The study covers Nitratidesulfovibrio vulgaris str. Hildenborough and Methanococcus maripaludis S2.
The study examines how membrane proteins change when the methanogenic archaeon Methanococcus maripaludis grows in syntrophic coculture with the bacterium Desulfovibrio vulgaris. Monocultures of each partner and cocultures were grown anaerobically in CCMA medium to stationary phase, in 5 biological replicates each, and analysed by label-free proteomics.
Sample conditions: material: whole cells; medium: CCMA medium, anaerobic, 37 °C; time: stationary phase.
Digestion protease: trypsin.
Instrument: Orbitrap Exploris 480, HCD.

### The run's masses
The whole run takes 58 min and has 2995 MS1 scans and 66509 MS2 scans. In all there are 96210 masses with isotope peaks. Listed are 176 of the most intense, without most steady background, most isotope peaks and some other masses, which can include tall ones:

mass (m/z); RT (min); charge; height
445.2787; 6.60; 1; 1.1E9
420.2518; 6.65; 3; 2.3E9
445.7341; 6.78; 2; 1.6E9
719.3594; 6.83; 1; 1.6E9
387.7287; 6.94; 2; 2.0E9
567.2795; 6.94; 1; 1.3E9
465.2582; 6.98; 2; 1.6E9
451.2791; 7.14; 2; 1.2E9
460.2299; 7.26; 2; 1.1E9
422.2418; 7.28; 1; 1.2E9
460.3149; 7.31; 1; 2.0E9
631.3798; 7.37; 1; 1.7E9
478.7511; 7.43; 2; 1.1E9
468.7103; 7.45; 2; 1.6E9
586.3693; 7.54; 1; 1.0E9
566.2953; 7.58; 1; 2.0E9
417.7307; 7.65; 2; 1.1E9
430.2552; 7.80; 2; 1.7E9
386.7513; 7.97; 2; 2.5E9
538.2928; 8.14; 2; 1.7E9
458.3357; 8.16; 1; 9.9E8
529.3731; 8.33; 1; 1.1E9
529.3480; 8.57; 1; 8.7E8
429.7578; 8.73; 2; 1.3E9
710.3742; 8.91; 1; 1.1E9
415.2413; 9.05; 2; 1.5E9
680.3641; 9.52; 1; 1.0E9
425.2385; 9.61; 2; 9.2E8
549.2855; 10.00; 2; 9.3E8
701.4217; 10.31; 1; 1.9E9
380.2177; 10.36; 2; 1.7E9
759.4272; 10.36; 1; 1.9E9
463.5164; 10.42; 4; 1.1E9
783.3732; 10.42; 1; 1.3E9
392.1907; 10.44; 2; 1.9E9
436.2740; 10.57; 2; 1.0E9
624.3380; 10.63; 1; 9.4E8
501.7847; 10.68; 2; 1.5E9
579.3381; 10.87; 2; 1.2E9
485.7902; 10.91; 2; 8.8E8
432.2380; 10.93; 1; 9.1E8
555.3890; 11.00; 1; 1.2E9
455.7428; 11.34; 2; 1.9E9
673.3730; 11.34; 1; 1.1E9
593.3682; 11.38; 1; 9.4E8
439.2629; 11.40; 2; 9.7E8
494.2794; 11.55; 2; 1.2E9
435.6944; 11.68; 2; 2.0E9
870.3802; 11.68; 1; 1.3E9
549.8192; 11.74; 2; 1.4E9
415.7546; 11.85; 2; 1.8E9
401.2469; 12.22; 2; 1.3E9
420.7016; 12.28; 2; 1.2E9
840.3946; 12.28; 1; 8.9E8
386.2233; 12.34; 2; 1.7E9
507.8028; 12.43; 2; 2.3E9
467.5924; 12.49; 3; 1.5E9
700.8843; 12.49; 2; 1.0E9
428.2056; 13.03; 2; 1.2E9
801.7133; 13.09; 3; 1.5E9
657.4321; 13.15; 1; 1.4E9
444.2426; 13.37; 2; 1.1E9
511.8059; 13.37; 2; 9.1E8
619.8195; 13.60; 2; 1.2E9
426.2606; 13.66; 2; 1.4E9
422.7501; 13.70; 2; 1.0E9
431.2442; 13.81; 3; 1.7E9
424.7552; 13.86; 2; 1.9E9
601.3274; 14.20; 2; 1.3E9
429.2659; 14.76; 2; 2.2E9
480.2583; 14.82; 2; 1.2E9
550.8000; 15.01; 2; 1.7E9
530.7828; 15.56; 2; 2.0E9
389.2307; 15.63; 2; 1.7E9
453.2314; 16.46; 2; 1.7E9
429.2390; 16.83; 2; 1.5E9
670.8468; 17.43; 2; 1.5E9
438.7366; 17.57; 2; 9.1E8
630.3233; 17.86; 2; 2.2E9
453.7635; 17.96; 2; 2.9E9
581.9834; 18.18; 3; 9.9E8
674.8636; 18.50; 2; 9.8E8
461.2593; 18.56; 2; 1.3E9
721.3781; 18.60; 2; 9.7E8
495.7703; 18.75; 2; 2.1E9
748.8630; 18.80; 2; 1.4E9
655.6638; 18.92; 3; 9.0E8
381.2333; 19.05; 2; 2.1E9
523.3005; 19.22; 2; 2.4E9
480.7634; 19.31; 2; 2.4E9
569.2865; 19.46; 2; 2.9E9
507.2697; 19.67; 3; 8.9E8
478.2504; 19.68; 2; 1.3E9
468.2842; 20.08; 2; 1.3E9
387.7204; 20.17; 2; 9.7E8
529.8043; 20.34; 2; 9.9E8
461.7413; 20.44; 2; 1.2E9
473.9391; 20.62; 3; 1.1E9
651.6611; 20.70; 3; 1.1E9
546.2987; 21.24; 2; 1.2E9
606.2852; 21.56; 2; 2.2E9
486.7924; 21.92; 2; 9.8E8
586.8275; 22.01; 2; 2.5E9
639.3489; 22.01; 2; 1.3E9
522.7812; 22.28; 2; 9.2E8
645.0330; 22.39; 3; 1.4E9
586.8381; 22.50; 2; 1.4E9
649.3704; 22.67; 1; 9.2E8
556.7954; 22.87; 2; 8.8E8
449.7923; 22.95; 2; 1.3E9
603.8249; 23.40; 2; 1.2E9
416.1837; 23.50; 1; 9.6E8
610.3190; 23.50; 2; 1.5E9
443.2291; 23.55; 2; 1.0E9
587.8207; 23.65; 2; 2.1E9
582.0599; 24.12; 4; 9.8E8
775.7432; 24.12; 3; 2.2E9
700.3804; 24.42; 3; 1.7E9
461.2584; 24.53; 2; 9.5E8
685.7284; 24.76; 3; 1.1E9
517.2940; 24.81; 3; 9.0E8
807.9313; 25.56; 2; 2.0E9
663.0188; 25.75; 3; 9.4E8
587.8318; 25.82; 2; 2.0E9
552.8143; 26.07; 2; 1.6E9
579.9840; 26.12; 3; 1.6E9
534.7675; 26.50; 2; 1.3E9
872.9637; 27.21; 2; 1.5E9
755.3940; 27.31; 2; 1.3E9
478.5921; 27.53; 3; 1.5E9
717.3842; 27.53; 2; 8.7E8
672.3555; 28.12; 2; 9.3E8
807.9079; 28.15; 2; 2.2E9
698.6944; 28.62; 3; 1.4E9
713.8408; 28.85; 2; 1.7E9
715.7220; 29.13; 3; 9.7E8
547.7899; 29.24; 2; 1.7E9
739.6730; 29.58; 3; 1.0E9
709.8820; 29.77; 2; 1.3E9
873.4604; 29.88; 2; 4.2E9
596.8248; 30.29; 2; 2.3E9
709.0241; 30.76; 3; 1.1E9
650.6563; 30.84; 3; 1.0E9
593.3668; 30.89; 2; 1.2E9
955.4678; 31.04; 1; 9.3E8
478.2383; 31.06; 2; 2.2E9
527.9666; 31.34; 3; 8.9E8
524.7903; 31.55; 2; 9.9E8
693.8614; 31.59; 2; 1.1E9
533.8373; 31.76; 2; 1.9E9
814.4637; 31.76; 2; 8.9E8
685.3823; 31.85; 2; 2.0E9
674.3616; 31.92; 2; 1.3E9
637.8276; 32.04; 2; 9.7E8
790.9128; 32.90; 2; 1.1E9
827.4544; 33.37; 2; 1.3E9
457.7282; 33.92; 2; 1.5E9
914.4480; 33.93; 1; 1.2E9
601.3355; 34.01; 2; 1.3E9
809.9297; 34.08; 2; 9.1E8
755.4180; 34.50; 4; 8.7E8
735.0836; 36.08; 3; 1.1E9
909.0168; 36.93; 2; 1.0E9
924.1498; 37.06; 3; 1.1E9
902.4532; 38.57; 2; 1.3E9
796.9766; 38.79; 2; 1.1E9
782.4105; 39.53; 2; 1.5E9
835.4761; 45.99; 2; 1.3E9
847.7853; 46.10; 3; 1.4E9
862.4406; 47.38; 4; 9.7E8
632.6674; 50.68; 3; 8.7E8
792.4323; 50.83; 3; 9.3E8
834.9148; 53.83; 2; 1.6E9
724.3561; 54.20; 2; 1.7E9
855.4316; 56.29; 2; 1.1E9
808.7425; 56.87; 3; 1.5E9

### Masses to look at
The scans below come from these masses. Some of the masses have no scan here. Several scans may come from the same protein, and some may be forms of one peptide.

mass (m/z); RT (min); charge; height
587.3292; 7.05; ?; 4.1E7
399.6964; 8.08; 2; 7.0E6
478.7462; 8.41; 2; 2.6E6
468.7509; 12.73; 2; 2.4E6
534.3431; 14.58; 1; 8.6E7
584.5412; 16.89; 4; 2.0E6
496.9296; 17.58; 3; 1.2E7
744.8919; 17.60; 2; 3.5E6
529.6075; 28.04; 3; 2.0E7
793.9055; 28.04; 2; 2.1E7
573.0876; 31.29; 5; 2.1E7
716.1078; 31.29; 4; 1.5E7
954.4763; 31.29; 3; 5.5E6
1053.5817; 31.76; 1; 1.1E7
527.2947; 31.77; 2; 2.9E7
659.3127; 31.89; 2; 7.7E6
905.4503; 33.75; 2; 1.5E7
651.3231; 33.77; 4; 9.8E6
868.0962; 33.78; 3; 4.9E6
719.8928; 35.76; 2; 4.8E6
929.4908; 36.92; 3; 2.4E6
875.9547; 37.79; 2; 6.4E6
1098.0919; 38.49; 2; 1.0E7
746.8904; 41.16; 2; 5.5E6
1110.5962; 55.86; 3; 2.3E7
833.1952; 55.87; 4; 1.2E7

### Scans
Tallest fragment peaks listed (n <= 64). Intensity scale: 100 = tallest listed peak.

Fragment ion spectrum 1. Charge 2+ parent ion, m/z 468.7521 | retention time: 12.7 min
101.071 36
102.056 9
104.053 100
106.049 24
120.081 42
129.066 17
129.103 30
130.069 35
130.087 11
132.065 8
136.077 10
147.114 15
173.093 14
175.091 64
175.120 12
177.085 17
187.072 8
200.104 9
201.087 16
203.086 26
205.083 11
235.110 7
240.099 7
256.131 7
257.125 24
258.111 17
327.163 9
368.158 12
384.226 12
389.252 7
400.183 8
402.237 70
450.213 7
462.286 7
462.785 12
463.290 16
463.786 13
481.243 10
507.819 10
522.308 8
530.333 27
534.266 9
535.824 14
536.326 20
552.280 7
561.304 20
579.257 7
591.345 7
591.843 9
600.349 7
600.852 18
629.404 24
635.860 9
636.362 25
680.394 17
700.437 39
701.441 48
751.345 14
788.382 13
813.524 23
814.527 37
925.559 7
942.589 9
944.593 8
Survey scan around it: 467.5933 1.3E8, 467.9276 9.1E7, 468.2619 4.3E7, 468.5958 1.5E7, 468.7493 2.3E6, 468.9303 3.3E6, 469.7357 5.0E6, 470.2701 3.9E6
Proposed peptide: GAQSATFVR
Assignment confidence: fairly high, 90%
Identified fragments: 175.120 y1 | 522.308 y4 | 129.066 b2 | 257.125 b3 | 240.099 b3-NH3 | 101.071 a2 | 120.081 immonium F
Likely co-fragmented peptide: MAEGAQLAVKPSAK, charge 3, m/z 467.59; its peaks: 147.114 y1 | 203.086 b2 | 402.237 y4 | 530.333 y5 | 700.437 y7 | 813.524 y8

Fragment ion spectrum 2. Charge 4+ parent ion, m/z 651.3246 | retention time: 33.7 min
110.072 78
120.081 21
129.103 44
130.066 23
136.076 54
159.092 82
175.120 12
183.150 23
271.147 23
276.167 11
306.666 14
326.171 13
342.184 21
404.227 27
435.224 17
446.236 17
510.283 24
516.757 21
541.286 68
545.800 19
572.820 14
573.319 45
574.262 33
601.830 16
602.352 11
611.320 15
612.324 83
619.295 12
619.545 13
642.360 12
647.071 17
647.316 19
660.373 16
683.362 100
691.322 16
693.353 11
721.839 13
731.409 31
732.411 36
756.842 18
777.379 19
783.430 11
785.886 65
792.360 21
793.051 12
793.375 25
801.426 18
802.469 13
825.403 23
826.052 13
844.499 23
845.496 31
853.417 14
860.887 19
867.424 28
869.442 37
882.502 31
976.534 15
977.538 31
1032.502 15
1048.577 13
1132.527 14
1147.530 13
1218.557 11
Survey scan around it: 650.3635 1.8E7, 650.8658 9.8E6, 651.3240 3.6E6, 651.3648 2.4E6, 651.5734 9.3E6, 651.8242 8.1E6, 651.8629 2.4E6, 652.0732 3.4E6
Proposed peptide: KPLDLDTVHAMYADYWAAHQTR
Assignment confidence: high, 99%
Identified fragments: 175.120 y1 | 276.167 y2 | 404.227 y3 | 541.286 y4 | 271.147 y4++ | 612.324 y5 | 306.666 y5++ | 683.362 y6 | 342.184 y6++ | 869.442 y7 | 435.224 y7++ | 1032.502 y8 | 516.757 y8++ | 1147.530 y9 | 574.262 y9++ | 1218.557 y10 | 691.322 y11++ | 756.842 y12++ | 792.360 y13++ | 860.887 y14++ | 1132.527 y19++ | 793.051 y20+++ | 825.403 y21+++ | 619.295 y21++++ | 783.430 b7 | 882.502 b8 | 510.283 b9++ | 545.800 b10++ | 611.320 b11++ | 785.886 b14++ | 867.424 b15++ | 777.379 b14-NH3++ | 647.071 precursor-NH3++++ | 326.171 internal PLD | 110.072 immonium H | 136.076 immonium Y | 159.092 immonium W | 619.545 y21++++ iso1 | 647.316 precursor-NH3++++ iso1

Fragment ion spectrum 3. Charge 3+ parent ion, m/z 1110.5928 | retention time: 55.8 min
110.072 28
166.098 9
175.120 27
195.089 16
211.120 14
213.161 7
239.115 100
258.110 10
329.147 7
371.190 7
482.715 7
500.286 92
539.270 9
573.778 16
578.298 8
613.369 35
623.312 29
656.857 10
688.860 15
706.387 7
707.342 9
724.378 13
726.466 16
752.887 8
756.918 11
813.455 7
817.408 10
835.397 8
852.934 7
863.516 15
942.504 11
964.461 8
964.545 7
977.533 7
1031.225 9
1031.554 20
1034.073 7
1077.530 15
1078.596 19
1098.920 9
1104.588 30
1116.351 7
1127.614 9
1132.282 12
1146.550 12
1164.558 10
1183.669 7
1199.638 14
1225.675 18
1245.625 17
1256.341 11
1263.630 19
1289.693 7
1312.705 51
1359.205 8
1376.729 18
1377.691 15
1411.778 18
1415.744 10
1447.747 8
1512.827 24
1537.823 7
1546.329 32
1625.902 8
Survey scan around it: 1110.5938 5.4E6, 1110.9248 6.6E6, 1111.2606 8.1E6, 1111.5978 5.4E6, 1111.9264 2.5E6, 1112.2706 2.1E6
Proposed peptide: HTPEIEQELSVIAGEALTVSFNTHLLPIDR
Assignment confidence: high, 99%
Identified fragments: 175.120 y1 | 500.286 y4 | 613.369 y5 | 726.466 y6 | 863.516 y7 | 1078.596 y9 | 1225.675 y10 | 1312.705 y11 | 656.857 y11++ | 1411.778 y12 | 706.387 y12++ | 1512.827 y13 | 756.918 y13++ | 1625.902 y14 | 813.455 y14++ | 977.533 y18++ | 1034.073 y19++ | 1183.669 y22++ | 1546.329 y28++ | 1031.225 y28+++ | 239.115 b2 | 578.298 b5 | 707.342 b6 | 835.397 b7 | 1077.530 b9 | 539.270 b9++ | 1164.558 b10 | 1263.630 b11 | 1376.729 b12 | 688.860 b12++ | 1447.747 b13 | 724.378 b13++ | 752.887 b14++ | 817.408 b15++ | 852.934 b16++ | 1359.205 b25++ | 1415.744 b26++ | 1537.823 y28-NH3++ | 1146.550 b10-H2O | 573.778 b10-H2O++ | 1245.625 b11-H2O | 623.312 b11-H2O++ | 211.120 a2 | 1104.588 precursor-H2O+++ | 213.161 internal VI | 258.110 internal EQ | 329.147 internal AGEA | 110.072 immonium H | 1031.554 y28+++ iso1

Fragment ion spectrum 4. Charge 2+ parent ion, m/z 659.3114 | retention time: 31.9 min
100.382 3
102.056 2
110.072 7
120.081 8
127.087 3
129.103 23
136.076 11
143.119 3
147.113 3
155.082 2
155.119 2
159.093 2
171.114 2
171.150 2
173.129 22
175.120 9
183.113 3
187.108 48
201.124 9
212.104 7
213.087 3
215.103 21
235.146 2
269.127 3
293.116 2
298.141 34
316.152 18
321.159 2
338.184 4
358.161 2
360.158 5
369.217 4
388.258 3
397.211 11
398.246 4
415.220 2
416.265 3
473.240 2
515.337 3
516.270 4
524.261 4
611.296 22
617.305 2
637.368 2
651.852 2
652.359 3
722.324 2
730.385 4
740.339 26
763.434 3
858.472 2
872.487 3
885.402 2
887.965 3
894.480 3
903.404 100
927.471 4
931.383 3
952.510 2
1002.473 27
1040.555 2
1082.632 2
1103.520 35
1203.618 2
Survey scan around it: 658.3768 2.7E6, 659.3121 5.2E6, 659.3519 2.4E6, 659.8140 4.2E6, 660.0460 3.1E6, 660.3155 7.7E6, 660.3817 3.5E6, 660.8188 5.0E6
Proposed peptide: DVTVYESWYR
Assignment confidence: high, 99%
Identified fragments: 175.120 y1 | 338.184 y2 | 524.261 y3 | 611.296 y4 | 740.339 y5 | 903.404 y6 | 1002.473 y7 | 1103.520 y8 | 215.103 b2 | 316.152 b3 | 415.220 b4 | 321.159 y2-NH3 | 722.324 y5-H2O | 298.141 b3-H2O | 397.211 b4-H2O | 187.108 a2 | 173.129 internal VT-CO | 183.113 internal VT-H2O | 201.124 internal VT | 293.116 internal YE | 102.056 immonium E | 136.076 immonium Y | 159.093 immonium W

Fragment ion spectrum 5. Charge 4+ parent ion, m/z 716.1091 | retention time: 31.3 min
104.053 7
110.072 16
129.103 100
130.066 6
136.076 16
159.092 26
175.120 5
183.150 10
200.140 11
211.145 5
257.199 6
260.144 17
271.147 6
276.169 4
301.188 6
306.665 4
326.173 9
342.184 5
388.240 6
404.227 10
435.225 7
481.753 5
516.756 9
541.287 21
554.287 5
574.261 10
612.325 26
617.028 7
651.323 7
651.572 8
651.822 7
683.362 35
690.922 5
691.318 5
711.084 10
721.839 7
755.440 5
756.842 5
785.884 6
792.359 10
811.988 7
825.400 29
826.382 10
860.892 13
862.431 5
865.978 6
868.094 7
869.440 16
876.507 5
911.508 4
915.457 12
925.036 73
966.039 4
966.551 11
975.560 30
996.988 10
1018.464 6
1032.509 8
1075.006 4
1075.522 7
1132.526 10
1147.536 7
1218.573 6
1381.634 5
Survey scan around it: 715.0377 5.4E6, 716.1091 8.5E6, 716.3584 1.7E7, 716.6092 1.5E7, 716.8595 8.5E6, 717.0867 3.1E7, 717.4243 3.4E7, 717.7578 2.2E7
Against scan 2, this peptide measures about 259.14 Da heavier. Recurring here: that scan's y9, y10, y11++, y12++, y13++, y14++, y19++ and y21+++. Shifted by that mass, divided by the ion's charge: scan 2's b14++ to 915.457 (b16++ here), b15++ to 996.988 (b17++ here).
Proposed peptide: MKKPLDLDTVHAMYADYWAAHQTR
Assignment confidence: high, 99%
Identified fragments: 175.120 y1 | 276.169 y2 | 404.227 y3 | 541.287 y4 | 271.147 y4++ | 612.325 y5 | 306.665 y5++ | 683.362 y6 | 342.184 y6++ | 869.440 y7 | 435.225 y7++ | 1032.509 y8 | 516.756 y8++ | 1147.536 y9 | 1218.573 y10 | 1381.634 y11 | 691.318 y11++ | 756.842 y12++ | 792.359 y13++ | 860.892 y14++ | 1018.464 y17++ | 1075.006 y18++ | 1132.526 y19++ | 825.400 y21+++ | 868.094 y22+++ | 651.323 y22++++ | 260.144 b2 | 388.240 b3 | 915.457 b16++ | 996.988 b17++ | 183.150 internal PL-CO | 211.145 internal PL | 257.199 internal KK | 326.173 internal PLD | 554.287 internal PLDLD | 104.053 immonium M | 110.072 immonium H | 136.076 immonium Y | 159.092 immonium W | 651.572 y22++++ iso1 | 651.822 y22++++ iso2

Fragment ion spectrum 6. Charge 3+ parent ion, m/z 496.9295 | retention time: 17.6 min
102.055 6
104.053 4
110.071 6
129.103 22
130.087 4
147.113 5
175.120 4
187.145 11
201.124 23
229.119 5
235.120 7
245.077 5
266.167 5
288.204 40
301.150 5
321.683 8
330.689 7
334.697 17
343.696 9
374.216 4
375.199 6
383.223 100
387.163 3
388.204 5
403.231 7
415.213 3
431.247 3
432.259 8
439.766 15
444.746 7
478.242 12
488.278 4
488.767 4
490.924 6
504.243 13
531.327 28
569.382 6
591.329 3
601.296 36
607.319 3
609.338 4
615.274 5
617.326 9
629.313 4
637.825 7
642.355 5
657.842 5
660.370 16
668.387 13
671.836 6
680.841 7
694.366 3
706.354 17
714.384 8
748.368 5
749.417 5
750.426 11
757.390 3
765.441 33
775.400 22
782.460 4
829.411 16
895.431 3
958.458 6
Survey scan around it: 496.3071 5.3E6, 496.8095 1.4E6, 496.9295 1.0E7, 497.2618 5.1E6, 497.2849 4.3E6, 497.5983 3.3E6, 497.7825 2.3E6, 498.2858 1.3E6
Proposed peptide: TIRDDLDEVREK
Assignment confidence: high, 99%
Identified fragments: 147.113 y1 | 432.259 y3 | 531.327 y4 | 266.167 y4++ | 660.370 y5 | 330.689 y5++ | 775.400 y6 | 388.204 y6++ | 444.746 y7++ | 637.825 y10++ | 694.366 y11++ | 601.296 b5 | 301.150 b5++ | 714.384 b6 | 829.411 b7 | 415.213 b7++ | 958.458 b8 | 607.319 b10++ | 671.836 b11++ | 129.103 y1-H2O | 130.087 y1-NH3 | 642.355 y5-H2O | 321.683 y5-H2O++ | 757.390 y6-H2O | 629.313 y10-NH3++ | 187.145 a2 | 490.924 precursor-H2O+++ | 387.163 internal RDD | 102.055 immonium E

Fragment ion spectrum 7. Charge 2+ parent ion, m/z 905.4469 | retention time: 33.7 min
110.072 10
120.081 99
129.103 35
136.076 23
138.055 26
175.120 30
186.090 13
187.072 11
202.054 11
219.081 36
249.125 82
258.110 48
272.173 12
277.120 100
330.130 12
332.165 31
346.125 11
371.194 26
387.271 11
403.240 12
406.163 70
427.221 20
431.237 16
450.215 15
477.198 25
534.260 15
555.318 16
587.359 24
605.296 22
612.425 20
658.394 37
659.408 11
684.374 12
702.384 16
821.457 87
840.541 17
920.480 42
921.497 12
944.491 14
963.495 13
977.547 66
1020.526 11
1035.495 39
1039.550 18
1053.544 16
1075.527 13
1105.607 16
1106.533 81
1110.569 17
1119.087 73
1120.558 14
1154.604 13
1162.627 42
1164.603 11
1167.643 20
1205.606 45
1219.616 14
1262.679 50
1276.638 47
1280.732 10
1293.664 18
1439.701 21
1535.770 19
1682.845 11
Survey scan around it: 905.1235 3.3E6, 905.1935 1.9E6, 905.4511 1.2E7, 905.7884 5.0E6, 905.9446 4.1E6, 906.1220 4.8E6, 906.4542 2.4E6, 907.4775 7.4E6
Proposed peptide: DAALYAVADGTQLASGMR
Assignment confidence: high, 99%
Identified fragments: 175.120 y1 | 450.215 y4 | 1035.495 y10 | 1106.533 y11 | 1205.606 y12 | 1276.638 y13 | 1439.701 y14 | 187.072 b2 | 258.110 b3 | 371.194 b4 | 534.260 b5 | 605.296 b6 | 1535.770 y15-NH3 | 136.076 immonium Y

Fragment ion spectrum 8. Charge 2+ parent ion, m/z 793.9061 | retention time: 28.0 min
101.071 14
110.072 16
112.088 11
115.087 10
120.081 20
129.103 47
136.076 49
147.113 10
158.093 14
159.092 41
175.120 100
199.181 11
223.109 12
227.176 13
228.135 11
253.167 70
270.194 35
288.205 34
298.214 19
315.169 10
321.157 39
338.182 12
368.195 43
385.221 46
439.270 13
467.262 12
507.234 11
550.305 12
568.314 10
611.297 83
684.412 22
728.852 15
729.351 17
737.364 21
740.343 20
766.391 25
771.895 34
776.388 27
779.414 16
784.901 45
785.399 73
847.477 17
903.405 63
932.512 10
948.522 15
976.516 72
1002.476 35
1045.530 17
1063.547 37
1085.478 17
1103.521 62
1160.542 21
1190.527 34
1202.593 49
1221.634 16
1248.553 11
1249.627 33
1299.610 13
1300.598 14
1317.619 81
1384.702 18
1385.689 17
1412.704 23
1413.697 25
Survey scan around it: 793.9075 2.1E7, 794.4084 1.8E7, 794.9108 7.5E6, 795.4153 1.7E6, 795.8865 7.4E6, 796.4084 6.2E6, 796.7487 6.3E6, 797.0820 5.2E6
Compared with scan 4, this peptide measures about 269.19 Da heavier. The peaks in common include that scan's y1, y2, y4, y5, y6, y7 and y8. Shifted by that mass: scan 4's b4 to 684.412 (b6 here).
Proposed peptide: LRDVTVYESWYR
Assignment confidence: high, 99%
Identified fragments: 175.120 y1 | 338.182 y2 | 611.297 y4 | 740.343 y5 | 903.405 y6 | 1002.476 y7 | 1103.521 y8 | 1202.593 y9 | 1317.619 y10 | 737.364 y11++ | 270.194 b2 | 385.221 b3 | 684.412 b6 | 847.477 b7 | 976.516 b8 | 1063.547 b9 | 1249.627 b10 | 1412.704 b11 | 158.093 y1-NH3 | 321.157 y2-NH3 | 507.234 y3-NH3 | 1299.610 y10-H2O | 1300.598 y10-NH3 | 728.852 y11-NH3++ | 253.167 b2-NH3 | 368.195 b3-NH3 | 467.262 b4-NH3 | 568.314 b5-NH3 | 1045.530 b9-H2O | 948.522 a8 | 1221.634 a10 | 1384.702 a11 | 784.901 precursor-H2O++ | 785.399 precursor-NH3++ | 112.088 immonium R-NH3 | 136.076 immonium Y | 159.092 immonium W | 729.351 y11-NH3++ iso1 | 1413.697 b11 iso1

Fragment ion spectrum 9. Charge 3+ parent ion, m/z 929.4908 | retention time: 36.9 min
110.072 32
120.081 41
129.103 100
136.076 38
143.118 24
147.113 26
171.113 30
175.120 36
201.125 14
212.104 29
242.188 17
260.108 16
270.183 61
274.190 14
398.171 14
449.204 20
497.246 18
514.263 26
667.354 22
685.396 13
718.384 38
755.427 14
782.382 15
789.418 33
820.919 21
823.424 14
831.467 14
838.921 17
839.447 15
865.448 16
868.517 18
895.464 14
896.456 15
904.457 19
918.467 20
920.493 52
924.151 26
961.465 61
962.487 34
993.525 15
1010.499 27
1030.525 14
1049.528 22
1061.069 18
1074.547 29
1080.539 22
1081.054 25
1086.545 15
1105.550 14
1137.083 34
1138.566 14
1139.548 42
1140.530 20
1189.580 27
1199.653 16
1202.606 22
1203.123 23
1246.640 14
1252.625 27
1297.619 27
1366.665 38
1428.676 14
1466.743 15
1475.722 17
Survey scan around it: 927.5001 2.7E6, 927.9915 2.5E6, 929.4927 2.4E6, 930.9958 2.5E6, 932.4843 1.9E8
Proposed peptide: GIVIKDEIKNPNVNLEDLDFEMLK
Assignment confidence: fairly high, 90%
Identified fragments: 147.113 y1 | 667.354 y5 | 782.382 y6 | 895.464 y7 | 1010.499 y8 | 1139.548 y9 | 1252.625 y10 | 1366.665 y11 | 838.921 y14++ | 1081.054 y18++ | 1138.566 y19++ | 1202.606 y20++ | 171.113 b2 | 270.183 b3 | 755.427 b7 | 868.517 b8 | 129.103 y1-H2O | 143.118 a2 | 242.188 a3 | 120.081 immonium F
Likely co-fragmented peptide: DLYGYSDNVITQVASGR, charge 2, m/z 929.46; its peaks: 175.120 y1 | 449.204 b4 | 718.384 y7 | 1140.530 b10 | 1246.640 y12

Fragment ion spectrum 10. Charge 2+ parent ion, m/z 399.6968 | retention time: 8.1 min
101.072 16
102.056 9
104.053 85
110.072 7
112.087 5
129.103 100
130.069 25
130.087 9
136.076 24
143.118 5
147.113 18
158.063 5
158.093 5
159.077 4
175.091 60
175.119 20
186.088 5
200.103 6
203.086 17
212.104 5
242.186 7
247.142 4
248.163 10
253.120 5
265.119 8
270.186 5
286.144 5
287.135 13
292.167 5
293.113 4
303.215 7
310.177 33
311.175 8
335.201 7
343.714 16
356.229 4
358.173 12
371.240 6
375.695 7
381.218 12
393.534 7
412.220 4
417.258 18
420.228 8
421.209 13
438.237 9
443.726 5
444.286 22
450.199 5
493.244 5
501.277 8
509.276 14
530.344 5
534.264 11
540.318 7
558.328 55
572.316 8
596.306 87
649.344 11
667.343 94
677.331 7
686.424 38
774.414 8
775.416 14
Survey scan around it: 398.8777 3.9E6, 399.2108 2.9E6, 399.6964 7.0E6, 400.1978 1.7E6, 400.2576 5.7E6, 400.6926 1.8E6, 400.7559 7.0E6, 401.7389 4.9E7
Proposed peptide: MASAQYK
Assignment confidence: high, 99%
Identified fragments: 147.113 y1 | 310.177 y2 | 438.237 y3 | 509.276 y4 | 596.306 y5 | 667.343 y6 | 203.086 b2 | 129.103 y1-H2O | 130.087 y1-NH3 | 292.167 y2-H2O | 420.228 y3-H2O | 421.209 y3-NH3 | 175.091 a2 | 159.077 internal AS | 200.103 internal AQ | 287.135 internal SAQ | 358.173 internal ASAQ | 450.199 internal SAQY | 101.072 immonium Q | 104.053 immonium M | 136.076 immonium Y

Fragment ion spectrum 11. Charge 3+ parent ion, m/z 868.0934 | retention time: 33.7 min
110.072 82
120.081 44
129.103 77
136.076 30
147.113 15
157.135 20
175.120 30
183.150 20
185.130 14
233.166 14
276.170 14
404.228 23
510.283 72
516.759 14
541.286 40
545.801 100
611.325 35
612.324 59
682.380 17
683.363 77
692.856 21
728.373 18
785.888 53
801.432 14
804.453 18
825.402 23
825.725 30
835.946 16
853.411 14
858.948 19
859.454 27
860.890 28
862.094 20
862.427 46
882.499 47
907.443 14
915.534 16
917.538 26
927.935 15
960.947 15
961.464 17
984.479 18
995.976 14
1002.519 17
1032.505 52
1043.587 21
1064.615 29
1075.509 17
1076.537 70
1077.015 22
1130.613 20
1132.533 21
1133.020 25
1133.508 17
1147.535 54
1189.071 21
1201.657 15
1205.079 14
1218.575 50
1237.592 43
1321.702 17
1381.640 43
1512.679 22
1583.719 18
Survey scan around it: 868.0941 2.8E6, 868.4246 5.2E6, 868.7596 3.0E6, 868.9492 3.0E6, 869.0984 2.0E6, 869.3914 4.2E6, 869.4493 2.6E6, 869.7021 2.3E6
Same neutral mass as scan 2, in a different charge state and at about the same time. The peaks in common include scan 2's y5, y6, y8, y8++, y9, y10, y14++ and y19++.
Proposed peptide: KPLDLDTVHAMYADYWAAHQTR
Assignment confidence: high, 99%
Identified fragments: 175.120 y1 | 276.170 y2 | 404.228 y3 | 541.286 y4 | 612.324 y5 | 683.363 y6 | 1032.505 y8 | 516.759 y8++ | 1147.535 y9 | 1218.575 y10 | 1381.640 y11 | 1512.679 y12 | 1583.719 y13 | 860.890 y14++ | 960.947 y16++ | 1132.533 y19++ | 1189.071 y20++ | 1237.592 y21++ | 682.380 b6 | 882.499 b8 | 510.283 b9++ | 545.801 b10++ | 611.325 b11++ | 692.856 b12++ | 728.373 b13++ | 785.888 b14++ | 995.976 b17++ | 862.094 precursor-H2O+++ | 862.427 precursor-NH3+++ | 110.072 immonium H | 136.076 immonium Y

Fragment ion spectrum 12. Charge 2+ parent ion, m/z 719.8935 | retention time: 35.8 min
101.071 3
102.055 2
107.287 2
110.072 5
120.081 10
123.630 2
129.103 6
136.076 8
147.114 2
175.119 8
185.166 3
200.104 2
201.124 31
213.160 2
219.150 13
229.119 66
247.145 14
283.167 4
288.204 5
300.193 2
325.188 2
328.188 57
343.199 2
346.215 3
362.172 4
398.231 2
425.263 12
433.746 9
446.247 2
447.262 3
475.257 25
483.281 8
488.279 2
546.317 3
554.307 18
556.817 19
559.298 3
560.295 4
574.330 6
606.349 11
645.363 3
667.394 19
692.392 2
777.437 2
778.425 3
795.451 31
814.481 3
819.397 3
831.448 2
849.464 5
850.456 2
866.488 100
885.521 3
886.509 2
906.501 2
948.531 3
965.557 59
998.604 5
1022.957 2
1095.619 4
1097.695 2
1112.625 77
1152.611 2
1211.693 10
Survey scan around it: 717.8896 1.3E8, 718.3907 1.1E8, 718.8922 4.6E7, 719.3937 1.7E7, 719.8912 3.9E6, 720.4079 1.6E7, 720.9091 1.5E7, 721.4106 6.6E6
Proposed peptide: unassigned

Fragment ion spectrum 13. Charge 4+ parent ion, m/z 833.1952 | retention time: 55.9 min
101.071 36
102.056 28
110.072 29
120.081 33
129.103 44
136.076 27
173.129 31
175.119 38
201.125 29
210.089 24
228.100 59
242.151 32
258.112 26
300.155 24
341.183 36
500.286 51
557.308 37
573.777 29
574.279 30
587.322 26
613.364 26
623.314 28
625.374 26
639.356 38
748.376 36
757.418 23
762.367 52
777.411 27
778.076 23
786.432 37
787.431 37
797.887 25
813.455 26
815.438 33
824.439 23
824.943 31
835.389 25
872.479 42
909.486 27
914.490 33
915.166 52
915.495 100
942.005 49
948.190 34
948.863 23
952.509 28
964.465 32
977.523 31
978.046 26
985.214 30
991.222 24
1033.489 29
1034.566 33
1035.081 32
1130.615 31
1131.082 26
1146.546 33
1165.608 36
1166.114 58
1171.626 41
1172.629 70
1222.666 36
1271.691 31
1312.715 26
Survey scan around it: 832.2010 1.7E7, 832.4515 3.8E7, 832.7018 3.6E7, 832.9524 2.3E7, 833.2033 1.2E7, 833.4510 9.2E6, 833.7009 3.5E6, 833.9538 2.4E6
Same neutral mass as scan 3, in a different charge state and at about the same time. Recurring here: scan 3's b7, y1, y4, y5, y11, y14++ and y18++.
Proposed peptide: HTPEIEQELSVIAGEALTVSFNTHLLPIDR
Assignment confidence: fairly high, 90%
Identified fragments: 175.119 y1 | 500.286 y4 | 613.364 y5 | 1312.715 y11 | 813.455 y14++ | 942.005 y17++ | 977.523 y18++ | 835.389 b7 | 1146.546 b10-H2O | 573.777 b10-H2O++ | 623.314 b11-H2O++ | 101.071 immonium Q | 102.056 immonium E | 110.072 immonium H | 120.081 immonium F | 574.279 b10-H2O++ iso1

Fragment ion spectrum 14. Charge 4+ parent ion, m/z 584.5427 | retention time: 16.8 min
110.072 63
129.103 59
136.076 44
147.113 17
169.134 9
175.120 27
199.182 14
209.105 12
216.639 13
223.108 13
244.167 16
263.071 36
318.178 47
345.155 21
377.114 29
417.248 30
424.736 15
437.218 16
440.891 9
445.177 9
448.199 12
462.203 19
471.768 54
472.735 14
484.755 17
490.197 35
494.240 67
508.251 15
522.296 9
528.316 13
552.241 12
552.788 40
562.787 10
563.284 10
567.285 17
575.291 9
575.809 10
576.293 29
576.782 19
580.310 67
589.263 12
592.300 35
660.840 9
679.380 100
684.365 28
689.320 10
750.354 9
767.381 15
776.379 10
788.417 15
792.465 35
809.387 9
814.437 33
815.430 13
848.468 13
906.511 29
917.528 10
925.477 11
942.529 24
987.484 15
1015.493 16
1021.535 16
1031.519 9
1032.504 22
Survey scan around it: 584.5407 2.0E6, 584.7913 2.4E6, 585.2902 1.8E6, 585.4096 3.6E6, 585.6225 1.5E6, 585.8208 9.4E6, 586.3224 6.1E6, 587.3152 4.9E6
Proposed peptide: HADIDHLAAAHPVPPMDDTRR
Assignment confidence: high, 99%
Identified fragments: 175.120 y1 | 216.639 y3++ | 987.484 y8 | 494.240 y8++ | 592.300 y10++ | 660.840 y11++ | 440.891 y11+++ | 767.381 y14++ | 209.105 b2 | 437.218 b4 | 552.241 b5 | 345.155 b6++ | 472.735 b9++ | 1015.493 b10 | 508.251 b10++ | 576.782 b11++ | 110.072 immonium H

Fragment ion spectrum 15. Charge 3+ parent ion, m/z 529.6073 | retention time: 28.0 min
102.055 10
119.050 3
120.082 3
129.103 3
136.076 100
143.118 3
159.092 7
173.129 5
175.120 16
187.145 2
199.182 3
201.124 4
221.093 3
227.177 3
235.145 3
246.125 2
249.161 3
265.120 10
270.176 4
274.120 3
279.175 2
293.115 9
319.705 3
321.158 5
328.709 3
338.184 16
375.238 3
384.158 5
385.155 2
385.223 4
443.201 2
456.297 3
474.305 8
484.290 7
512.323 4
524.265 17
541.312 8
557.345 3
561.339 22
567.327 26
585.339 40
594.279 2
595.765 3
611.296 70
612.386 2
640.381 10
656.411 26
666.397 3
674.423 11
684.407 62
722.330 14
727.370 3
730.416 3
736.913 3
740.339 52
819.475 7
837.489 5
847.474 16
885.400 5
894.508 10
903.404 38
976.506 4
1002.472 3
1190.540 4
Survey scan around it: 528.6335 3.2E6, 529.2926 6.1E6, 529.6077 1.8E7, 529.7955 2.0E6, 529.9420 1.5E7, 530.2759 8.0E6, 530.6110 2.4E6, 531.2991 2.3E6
Same neutral mass as scan 8, at another charge and at about the same time. Recurring here: that scan's b7, b8, y1, y2, y4, y5, y6 and y7.
Proposed peptide: LRDVTVYESWYR
Assignment confidence: high, 99%
Identified fragments: 175.120 y1 | 338.184 y2 | 524.265 y3 | 611.296 y4 | 740.339 y5 | 903.404 y6 | 1002.472 y7 | 385.223 b3 | 484.290 b4 | 585.339 b5 | 684.407 b6 | 847.474 b7 | 976.506 b8 | 321.158 y2-NH3 | 722.330 y5-H2O | 885.400 y6-H2O | 443.201 y6-H2O++ | 567.327 b5-H2O | 666.397 b6-H2O | 456.297 a4 | 557.345 a5 | 656.411 a6 | 819.475 a7 | 173.129 internal VT-CO | 201.124 internal VT | 246.125 internal SW-CO | 265.120 internal YE-CO | 274.120 internal SW | 293.115 internal YE | 102.055 immonium E | 136.076 immonium Y | 159.092 immonium W
Likely co-fragmented peptide: YGYISSVLR, charge 2, m/z 529.29; its peaks: 221.093 b2 | 384.158 b3 | 474.305 y4 | 561.339 y5 | 674.423 y6 | 837.489 y7 | 894.508 y8

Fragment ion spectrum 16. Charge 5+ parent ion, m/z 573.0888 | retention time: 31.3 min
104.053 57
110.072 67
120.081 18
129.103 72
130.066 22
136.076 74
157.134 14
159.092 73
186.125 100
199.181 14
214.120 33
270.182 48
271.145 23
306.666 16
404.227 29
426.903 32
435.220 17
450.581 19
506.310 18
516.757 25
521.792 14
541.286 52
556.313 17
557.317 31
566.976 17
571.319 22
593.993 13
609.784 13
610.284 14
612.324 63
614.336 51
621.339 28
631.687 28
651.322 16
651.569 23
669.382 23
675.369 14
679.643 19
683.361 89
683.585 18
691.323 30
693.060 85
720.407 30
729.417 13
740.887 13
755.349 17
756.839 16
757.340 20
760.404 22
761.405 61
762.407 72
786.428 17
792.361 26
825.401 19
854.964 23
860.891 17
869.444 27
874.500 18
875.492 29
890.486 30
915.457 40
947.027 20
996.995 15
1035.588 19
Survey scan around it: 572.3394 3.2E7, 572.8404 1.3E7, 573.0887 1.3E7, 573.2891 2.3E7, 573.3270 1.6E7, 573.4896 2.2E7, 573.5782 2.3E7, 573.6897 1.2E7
The same neutral mass as scan 5, at another charge and at about the same time. Shared peaks include scan 5's y7, y7++, y8++, y11++, y12++, y13++, y14++ and y21+++.
Proposed peptide: MKKPLDLDTVHAMYADYWAAHQTR
Assignment confidence: high, 98%
Identified fragments: 404.227 y3 | 541.286 y4 | 271.145 y4++ | 612.324 y5 | 306.666 y5++ | 683.361 y6 | 869.444 y7 | 435.220 y7++ | 516.757 y8++ | 609.784 y10++ | 691.323 y11++ | 756.839 y12++ | 792.361 y13++ | 860.891 y14++ | 755.349 y19+++ | 825.401 y21+++ | 521.792 b9++ | 571.319 b10++ | 426.903 b11+++ | 675.369 b12++ | 450.581 b12+++ | 740.887 b13++ | 915.457 b16++ | 996.995 b17++ | 104.053 immonium M | 110.072 immonium H | 136.076 immonium Y | 159.092 immonium W | 610.284 y10++ iso1 | 757.340 y12++ iso1
Likely co-fragmented peptide: NVAIIAHVDHGKTTLVDALFR, charge 4, m/z 573.33; its peaks: 214.120 b2 | 506.310 y4 | 621.339 y5 | 720.407 y6 | 1035.588 y9

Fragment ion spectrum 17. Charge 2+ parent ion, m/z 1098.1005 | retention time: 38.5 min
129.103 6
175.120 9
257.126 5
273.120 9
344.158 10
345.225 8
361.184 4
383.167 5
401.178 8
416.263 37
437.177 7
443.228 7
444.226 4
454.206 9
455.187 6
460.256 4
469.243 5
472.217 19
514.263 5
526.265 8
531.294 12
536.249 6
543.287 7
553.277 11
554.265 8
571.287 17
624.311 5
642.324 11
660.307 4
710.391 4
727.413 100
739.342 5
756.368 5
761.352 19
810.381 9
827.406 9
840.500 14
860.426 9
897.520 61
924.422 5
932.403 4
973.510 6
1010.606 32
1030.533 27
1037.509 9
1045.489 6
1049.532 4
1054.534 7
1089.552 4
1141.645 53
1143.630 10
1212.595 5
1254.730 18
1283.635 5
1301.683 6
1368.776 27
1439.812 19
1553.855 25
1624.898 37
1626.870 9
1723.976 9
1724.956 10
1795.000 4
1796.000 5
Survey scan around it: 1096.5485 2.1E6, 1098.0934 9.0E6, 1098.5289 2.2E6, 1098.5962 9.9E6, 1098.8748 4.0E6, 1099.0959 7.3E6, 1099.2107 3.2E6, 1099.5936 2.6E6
Proposed peptide: GASGQAVANANIMLGLPVDAGLR
Assignment confidence: fairly high, 90%
Identified fragments: 175.120 y1 | 345.225 y3 | 416.263 y4 | 531.294 y5 | 727.413 y7 | 840.500 y8 | 897.520 y9 | 1010.606 y10 | 1141.645 y11 | 1254.730 y12 | 1368.776 y13 | 1439.812 y14 | 1553.855 y15 | 1624.898 y16 | 1723.976 y17 | 1795.000 y18 | 273.120 b4 | 401.178 b5 | 472.217 b6 | 571.287 b7 | 642.324 b8 | 756.368 b9 | 827.406 b10 | 1054.534 b12 | 514.263 y5-NH3 | 710.391 y7-NH3 | 383.167 b5-H2O | 454.206 b6-H2O | 455.187 b6-NH3 | 553.277 b7-H2O | 554.265 b7-NH3 | 624.311 b8-H2O | 739.342 b9-NH3 | 810.381 b10-NH3 | 924.422 b11-NH3 | 1037.509 b12-NH3 | 444.226 a6 | 257.126 internal GQA | 344.158 internal ASGQ | 1796.000 y18 iso1
Likely co-fragmented peptide: THFATADMGISGANFAVAETGTIGLVTNEGNAR, charge 3, m/z 1098.53; its peaks: 660.307 y6 | 761.352 y7 | 860.426 y8 | 932.403 b9 | 973.510 y9 | 1030.533 y10 | 1045.489 b10 | 1301.683 y13

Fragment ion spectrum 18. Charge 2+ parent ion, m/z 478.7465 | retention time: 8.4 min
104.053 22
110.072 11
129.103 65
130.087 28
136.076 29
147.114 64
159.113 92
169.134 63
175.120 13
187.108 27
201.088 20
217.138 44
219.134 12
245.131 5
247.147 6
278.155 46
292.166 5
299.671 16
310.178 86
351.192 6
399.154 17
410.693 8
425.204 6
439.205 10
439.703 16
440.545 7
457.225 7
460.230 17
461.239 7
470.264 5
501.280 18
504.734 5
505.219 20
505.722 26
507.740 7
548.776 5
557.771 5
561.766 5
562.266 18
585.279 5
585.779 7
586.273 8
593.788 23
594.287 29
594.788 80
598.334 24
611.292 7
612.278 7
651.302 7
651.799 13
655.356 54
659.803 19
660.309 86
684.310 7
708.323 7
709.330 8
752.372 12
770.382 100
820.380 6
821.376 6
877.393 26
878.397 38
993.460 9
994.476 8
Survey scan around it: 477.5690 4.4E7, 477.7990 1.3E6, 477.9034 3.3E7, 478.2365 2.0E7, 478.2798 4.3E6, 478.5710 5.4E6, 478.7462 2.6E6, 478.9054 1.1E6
Proposed peptide: SVDGPPQTR
Assignment confidence: high, 99%
Identified fragments: 175.120 y1 | 501.280 y4 | 598.334 y5 | 299.671 y5++ | 655.356 y6 | 770.382 y7 | 187.108 b2 | 752.372 y7-H2O | 159.113 a2

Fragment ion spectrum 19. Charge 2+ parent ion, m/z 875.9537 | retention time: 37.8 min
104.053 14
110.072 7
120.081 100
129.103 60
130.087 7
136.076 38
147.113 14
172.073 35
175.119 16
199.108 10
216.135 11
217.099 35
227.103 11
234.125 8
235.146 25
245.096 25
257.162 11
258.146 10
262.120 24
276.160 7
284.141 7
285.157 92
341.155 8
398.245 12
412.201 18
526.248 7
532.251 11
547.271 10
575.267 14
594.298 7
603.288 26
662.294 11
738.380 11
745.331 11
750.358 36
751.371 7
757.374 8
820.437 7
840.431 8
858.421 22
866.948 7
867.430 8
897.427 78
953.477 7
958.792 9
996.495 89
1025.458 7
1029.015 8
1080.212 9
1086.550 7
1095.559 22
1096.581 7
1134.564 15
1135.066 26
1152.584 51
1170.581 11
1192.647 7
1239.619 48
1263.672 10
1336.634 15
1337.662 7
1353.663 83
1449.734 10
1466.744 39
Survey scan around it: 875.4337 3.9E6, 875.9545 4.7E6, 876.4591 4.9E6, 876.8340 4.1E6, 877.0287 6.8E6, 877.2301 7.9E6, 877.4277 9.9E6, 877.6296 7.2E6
Proposed peptide: NGLLNSGVVFFANNER
Assignment confidence: high, 99%
Identified fragments: 175.119 y1 | 532.251 y4 | 603.288 y5 | 750.358 y6 | 897.427 y7 | 996.495 y8 | 1095.559 y9 | 1152.584 y10 | 1239.619 y11 | 1353.663 y12 | 1466.744 y13 | 172.073 b2 | 285.157 b3 | 398.245 b4 | 1134.564 y10-H2O | 1336.634 y12-NH3 | 738.380 b8-NH3 | 257.162 a3 | 866.948 precursor-H2O++ | 867.430 precursor-NH3++ | 120.081 immonium F

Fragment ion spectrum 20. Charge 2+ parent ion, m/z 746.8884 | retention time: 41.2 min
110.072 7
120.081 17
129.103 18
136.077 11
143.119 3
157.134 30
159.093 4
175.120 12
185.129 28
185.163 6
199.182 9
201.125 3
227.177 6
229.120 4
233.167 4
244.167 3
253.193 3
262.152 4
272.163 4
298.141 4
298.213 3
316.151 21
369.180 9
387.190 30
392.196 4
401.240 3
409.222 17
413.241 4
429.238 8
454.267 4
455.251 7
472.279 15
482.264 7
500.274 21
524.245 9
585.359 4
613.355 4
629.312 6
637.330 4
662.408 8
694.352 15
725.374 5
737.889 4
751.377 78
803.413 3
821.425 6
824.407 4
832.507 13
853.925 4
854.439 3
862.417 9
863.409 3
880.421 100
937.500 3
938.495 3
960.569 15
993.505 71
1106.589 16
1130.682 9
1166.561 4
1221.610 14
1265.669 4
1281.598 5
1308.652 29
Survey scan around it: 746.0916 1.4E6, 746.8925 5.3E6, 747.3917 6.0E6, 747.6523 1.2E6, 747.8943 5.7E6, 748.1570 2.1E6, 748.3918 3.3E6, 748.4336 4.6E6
Proposed peptide: ALSDLLEGGIDFSR
Assignment confidence: high, 99%
Identified fragments: 175.120 y1 | 262.152 y2 | 409.222 y3 | 524.245 y4 | 637.330 y5 | 694.352 y6 | 751.377 y7 | 880.421 y8 | 993.505 y9 | 1106.589 y10 | 1221.610 y11 | 1308.652 y12 | 185.129 b2 | 272.163 b3 | 387.190 b4 | 500.274 b5 | 613.355 b6 | 392.196 y3-NH3 | 862.417 y8-H2O | 369.180 b4-H2O | 482.264 b5-H2O | 157.134 a2 | 244.167 a3 | 472.279 a5 | 737.889 precursor-H2O++ | 199.182 internal LL-CO | 201.125 internal LS | 227.177 internal LL | 229.120 internal DL | 298.141 internal LSD-H2O | 316.151 internal LSD | 413.241 internal LLEG | 429.238 internal LSDL | 120.081 immonium F

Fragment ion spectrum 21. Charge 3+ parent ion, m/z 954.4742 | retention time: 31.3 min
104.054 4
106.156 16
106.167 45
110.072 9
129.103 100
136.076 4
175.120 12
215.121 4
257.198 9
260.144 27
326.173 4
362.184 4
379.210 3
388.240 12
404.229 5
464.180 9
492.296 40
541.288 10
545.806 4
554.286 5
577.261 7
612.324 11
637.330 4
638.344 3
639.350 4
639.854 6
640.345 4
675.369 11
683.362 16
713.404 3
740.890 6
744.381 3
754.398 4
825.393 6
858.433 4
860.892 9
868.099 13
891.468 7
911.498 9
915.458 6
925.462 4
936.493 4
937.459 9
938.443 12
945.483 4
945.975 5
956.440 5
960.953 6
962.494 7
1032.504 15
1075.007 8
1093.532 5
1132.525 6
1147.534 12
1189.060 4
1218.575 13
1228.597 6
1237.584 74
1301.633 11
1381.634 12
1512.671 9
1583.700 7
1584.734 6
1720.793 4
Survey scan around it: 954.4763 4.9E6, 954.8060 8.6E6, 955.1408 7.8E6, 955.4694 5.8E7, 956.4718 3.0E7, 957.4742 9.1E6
Same neutral mass as scan 5, in a different charge state and at about the same time. Shared peaks include that scan's y9, y10, y11, y14++, y18++, y19++, y21+++ and y22+++.
Proposed peptide: MKKPLDLDTVHAMYADYWAAHQTR
Assignment confidence: high, 99%
Identified fragments: 175.120 y1 | 404.229 y3 | 541.288 y4 | 612.324 y5 | 683.362 y6 | 1032.504 y8 | 1147.534 y9 | 1218.575 y10 | 1381.634 y11 | 1512.671 y12 | 1583.700 y13 | 1720.793 y14 | 860.892 y14++ | 960.953 y16++ | 1075.007 y18++ | 1132.525 y19++ | 1189.060 y20++ | 1237.584 y21++ | 825.393 y21+++ | 1301.633 y22++ | 868.099 y22+++ | 260.144 b2 | 388.240 b3 | 713.404 b6 | 639.854 b11++ | 675.369 b12++ | 740.890 b13++ | 915.458 b16++ | 1228.597 y21-H2O++ | 257.198 internal KK | 326.173 internal PLD | 554.286 internal PLDLD | 104.054 immonium M | 110.072 immonium H | 136.076 immonium Y

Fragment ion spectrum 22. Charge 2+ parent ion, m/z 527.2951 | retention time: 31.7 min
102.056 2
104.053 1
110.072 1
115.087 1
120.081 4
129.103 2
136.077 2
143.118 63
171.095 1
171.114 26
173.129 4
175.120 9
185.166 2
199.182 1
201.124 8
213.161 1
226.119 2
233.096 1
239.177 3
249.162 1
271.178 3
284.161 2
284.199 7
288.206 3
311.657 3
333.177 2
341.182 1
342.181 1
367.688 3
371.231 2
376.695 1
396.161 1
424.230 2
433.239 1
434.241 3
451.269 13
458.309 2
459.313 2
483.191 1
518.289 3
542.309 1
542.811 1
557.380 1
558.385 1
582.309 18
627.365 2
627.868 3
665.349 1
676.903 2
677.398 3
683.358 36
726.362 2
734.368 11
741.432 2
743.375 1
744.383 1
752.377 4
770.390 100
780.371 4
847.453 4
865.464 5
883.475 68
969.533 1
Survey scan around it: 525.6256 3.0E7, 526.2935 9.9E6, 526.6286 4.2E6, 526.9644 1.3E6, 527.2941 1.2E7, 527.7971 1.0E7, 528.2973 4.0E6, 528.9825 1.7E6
Proposed peptide: GILSTMYLR
Assignment confidence: high, 99%
Identified fragments: 175.120 y1 | 288.206 y2 | 451.269 y3 | 582.309 y4 | 683.358 y5 | 342.181 y5++ | 770.390 y6 | 883.475 y7 | 171.114 b2 | 284.199 b3 | 371.231 b4 | 271.178 y2-NH3 | 434.241 y3-NH3 | 665.349 y5-H2O | 333.177 y5-H2O++ | 752.377 y6-H2O | 376.695 y6-H2O++ | 865.464 y7-H2O | 433.239 y7-H2O++ | 143.118 a2 | 518.289 precursor-H2O++ | 173.129 internal LS-CO | 201.124 internal LS | 233.096 internal TM | 396.161 internal TMY | 483.191 internal STMY | 104.053 immonium M | 136.077 immonium Y

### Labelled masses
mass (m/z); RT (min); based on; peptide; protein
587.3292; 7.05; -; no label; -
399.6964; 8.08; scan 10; MASAQYK; Nucleotide-diphospho-sugar transferase domain-containing protein (Q72EA9)
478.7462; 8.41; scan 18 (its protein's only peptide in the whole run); SVDGPPQTR; Uncharacterized protein (Q72AX4) (rests on one peptide)
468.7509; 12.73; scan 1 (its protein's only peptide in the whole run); GAQSATFVR; rimI (rests on one peptide)
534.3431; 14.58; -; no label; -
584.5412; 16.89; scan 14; HADIDHLAAAHPVPPMDDTRR; Type I restriction enzyme R protein N-terminal domain-containing protein (Q72F15)
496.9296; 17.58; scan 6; TIRDDLDEVREK; Uncharacterized protein (Q6LXT0)
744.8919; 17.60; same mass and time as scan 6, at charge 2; TIRDDLDEVREK; Uncharacterized protein (Q6LXT0)
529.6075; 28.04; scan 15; LRDVTVYESWYR; argC
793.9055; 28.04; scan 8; LRDVTVYESWYR; argC
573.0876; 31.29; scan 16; MKKPLDLDTVHAMYADYWAAHQTR; argC
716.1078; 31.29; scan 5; MKKPLDLDTVHAMYADYWAAHQTR; argC
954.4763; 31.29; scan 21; MKKPLDLDTVHAMYADYWAAHQTR; argC
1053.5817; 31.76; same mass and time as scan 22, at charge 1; GILSTMYLR; argC
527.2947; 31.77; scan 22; GILSTMYLR; argC
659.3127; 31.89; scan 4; DVTVYESWYR; argC
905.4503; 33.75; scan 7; DAALYAVADGTQLASGMR; Type I restriction enzyme R protein N-terminal domain-containing protein (Q72F15)
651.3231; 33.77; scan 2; KPLDLDTVHAMYADYWAAHQTR; argC
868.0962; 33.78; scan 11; KPLDLDTVHAMYADYWAAHQTR; argC
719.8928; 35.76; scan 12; no label; -
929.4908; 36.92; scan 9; GIVIKDEIKNPNVNLEDLDFEMLK; Uncharacterized protein (Q6LXT0)
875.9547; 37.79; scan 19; NGLLNSGVVFFANNER; Nucleotide-diphospho-sugar transferase domain-containing protein (Q72EA9)
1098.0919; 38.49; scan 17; GASGQAVANANIMLGLPVDAGLR; argC
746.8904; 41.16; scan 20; ALSDLLEGGIDFSR; Nucleotide-diphospho-sugar transferase domain-containing protein (Q72EA9)
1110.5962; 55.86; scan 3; HTPEIEQELSVIAGEALTVSFNTHLLPIDR; argC
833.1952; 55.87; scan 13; HTPEIEQELSVIAGEALTVSFNTHLLPIDR; argC

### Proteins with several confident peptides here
- Scans 2, 3, 4, 5, 8, 11, 13, 15, 16, 17, 21 and 22: 7 peptides of N-acetyl-gamma-glutamyl-phosphate reductase (argC, Q72ES7, Nitratidesulfovibrio vulgaris). These scans cover residues 108-119, 215-277 and 326-348 of its 354 residues.
- Scans 6 and 9: 2 peptides of Uncharacterized protein (MMP1268, Q6LXT0, Methanococcus maripaludis). These scans cover residues 85-120 of its 338 residues.
- Scans 7 and 14: 2 peptides of Type I restriction enzyme R protein N-terminal domain-containing protein (DVU_0400, Q72F15, Nitratidesulfovibrio vulgaris). These scans cover residues 116-133 and 138-158 of its 183 residues.
- Scans 10, 19 and 20: 3 peptides of Nucleotide-diphospho-sugar transferase domain-containing protein (DVU_0669, Q72EA9, Nitratidesulfovibrio vulgaris). These scans cover residues 46-52, 128-143 and 165-178 of its 256 residues.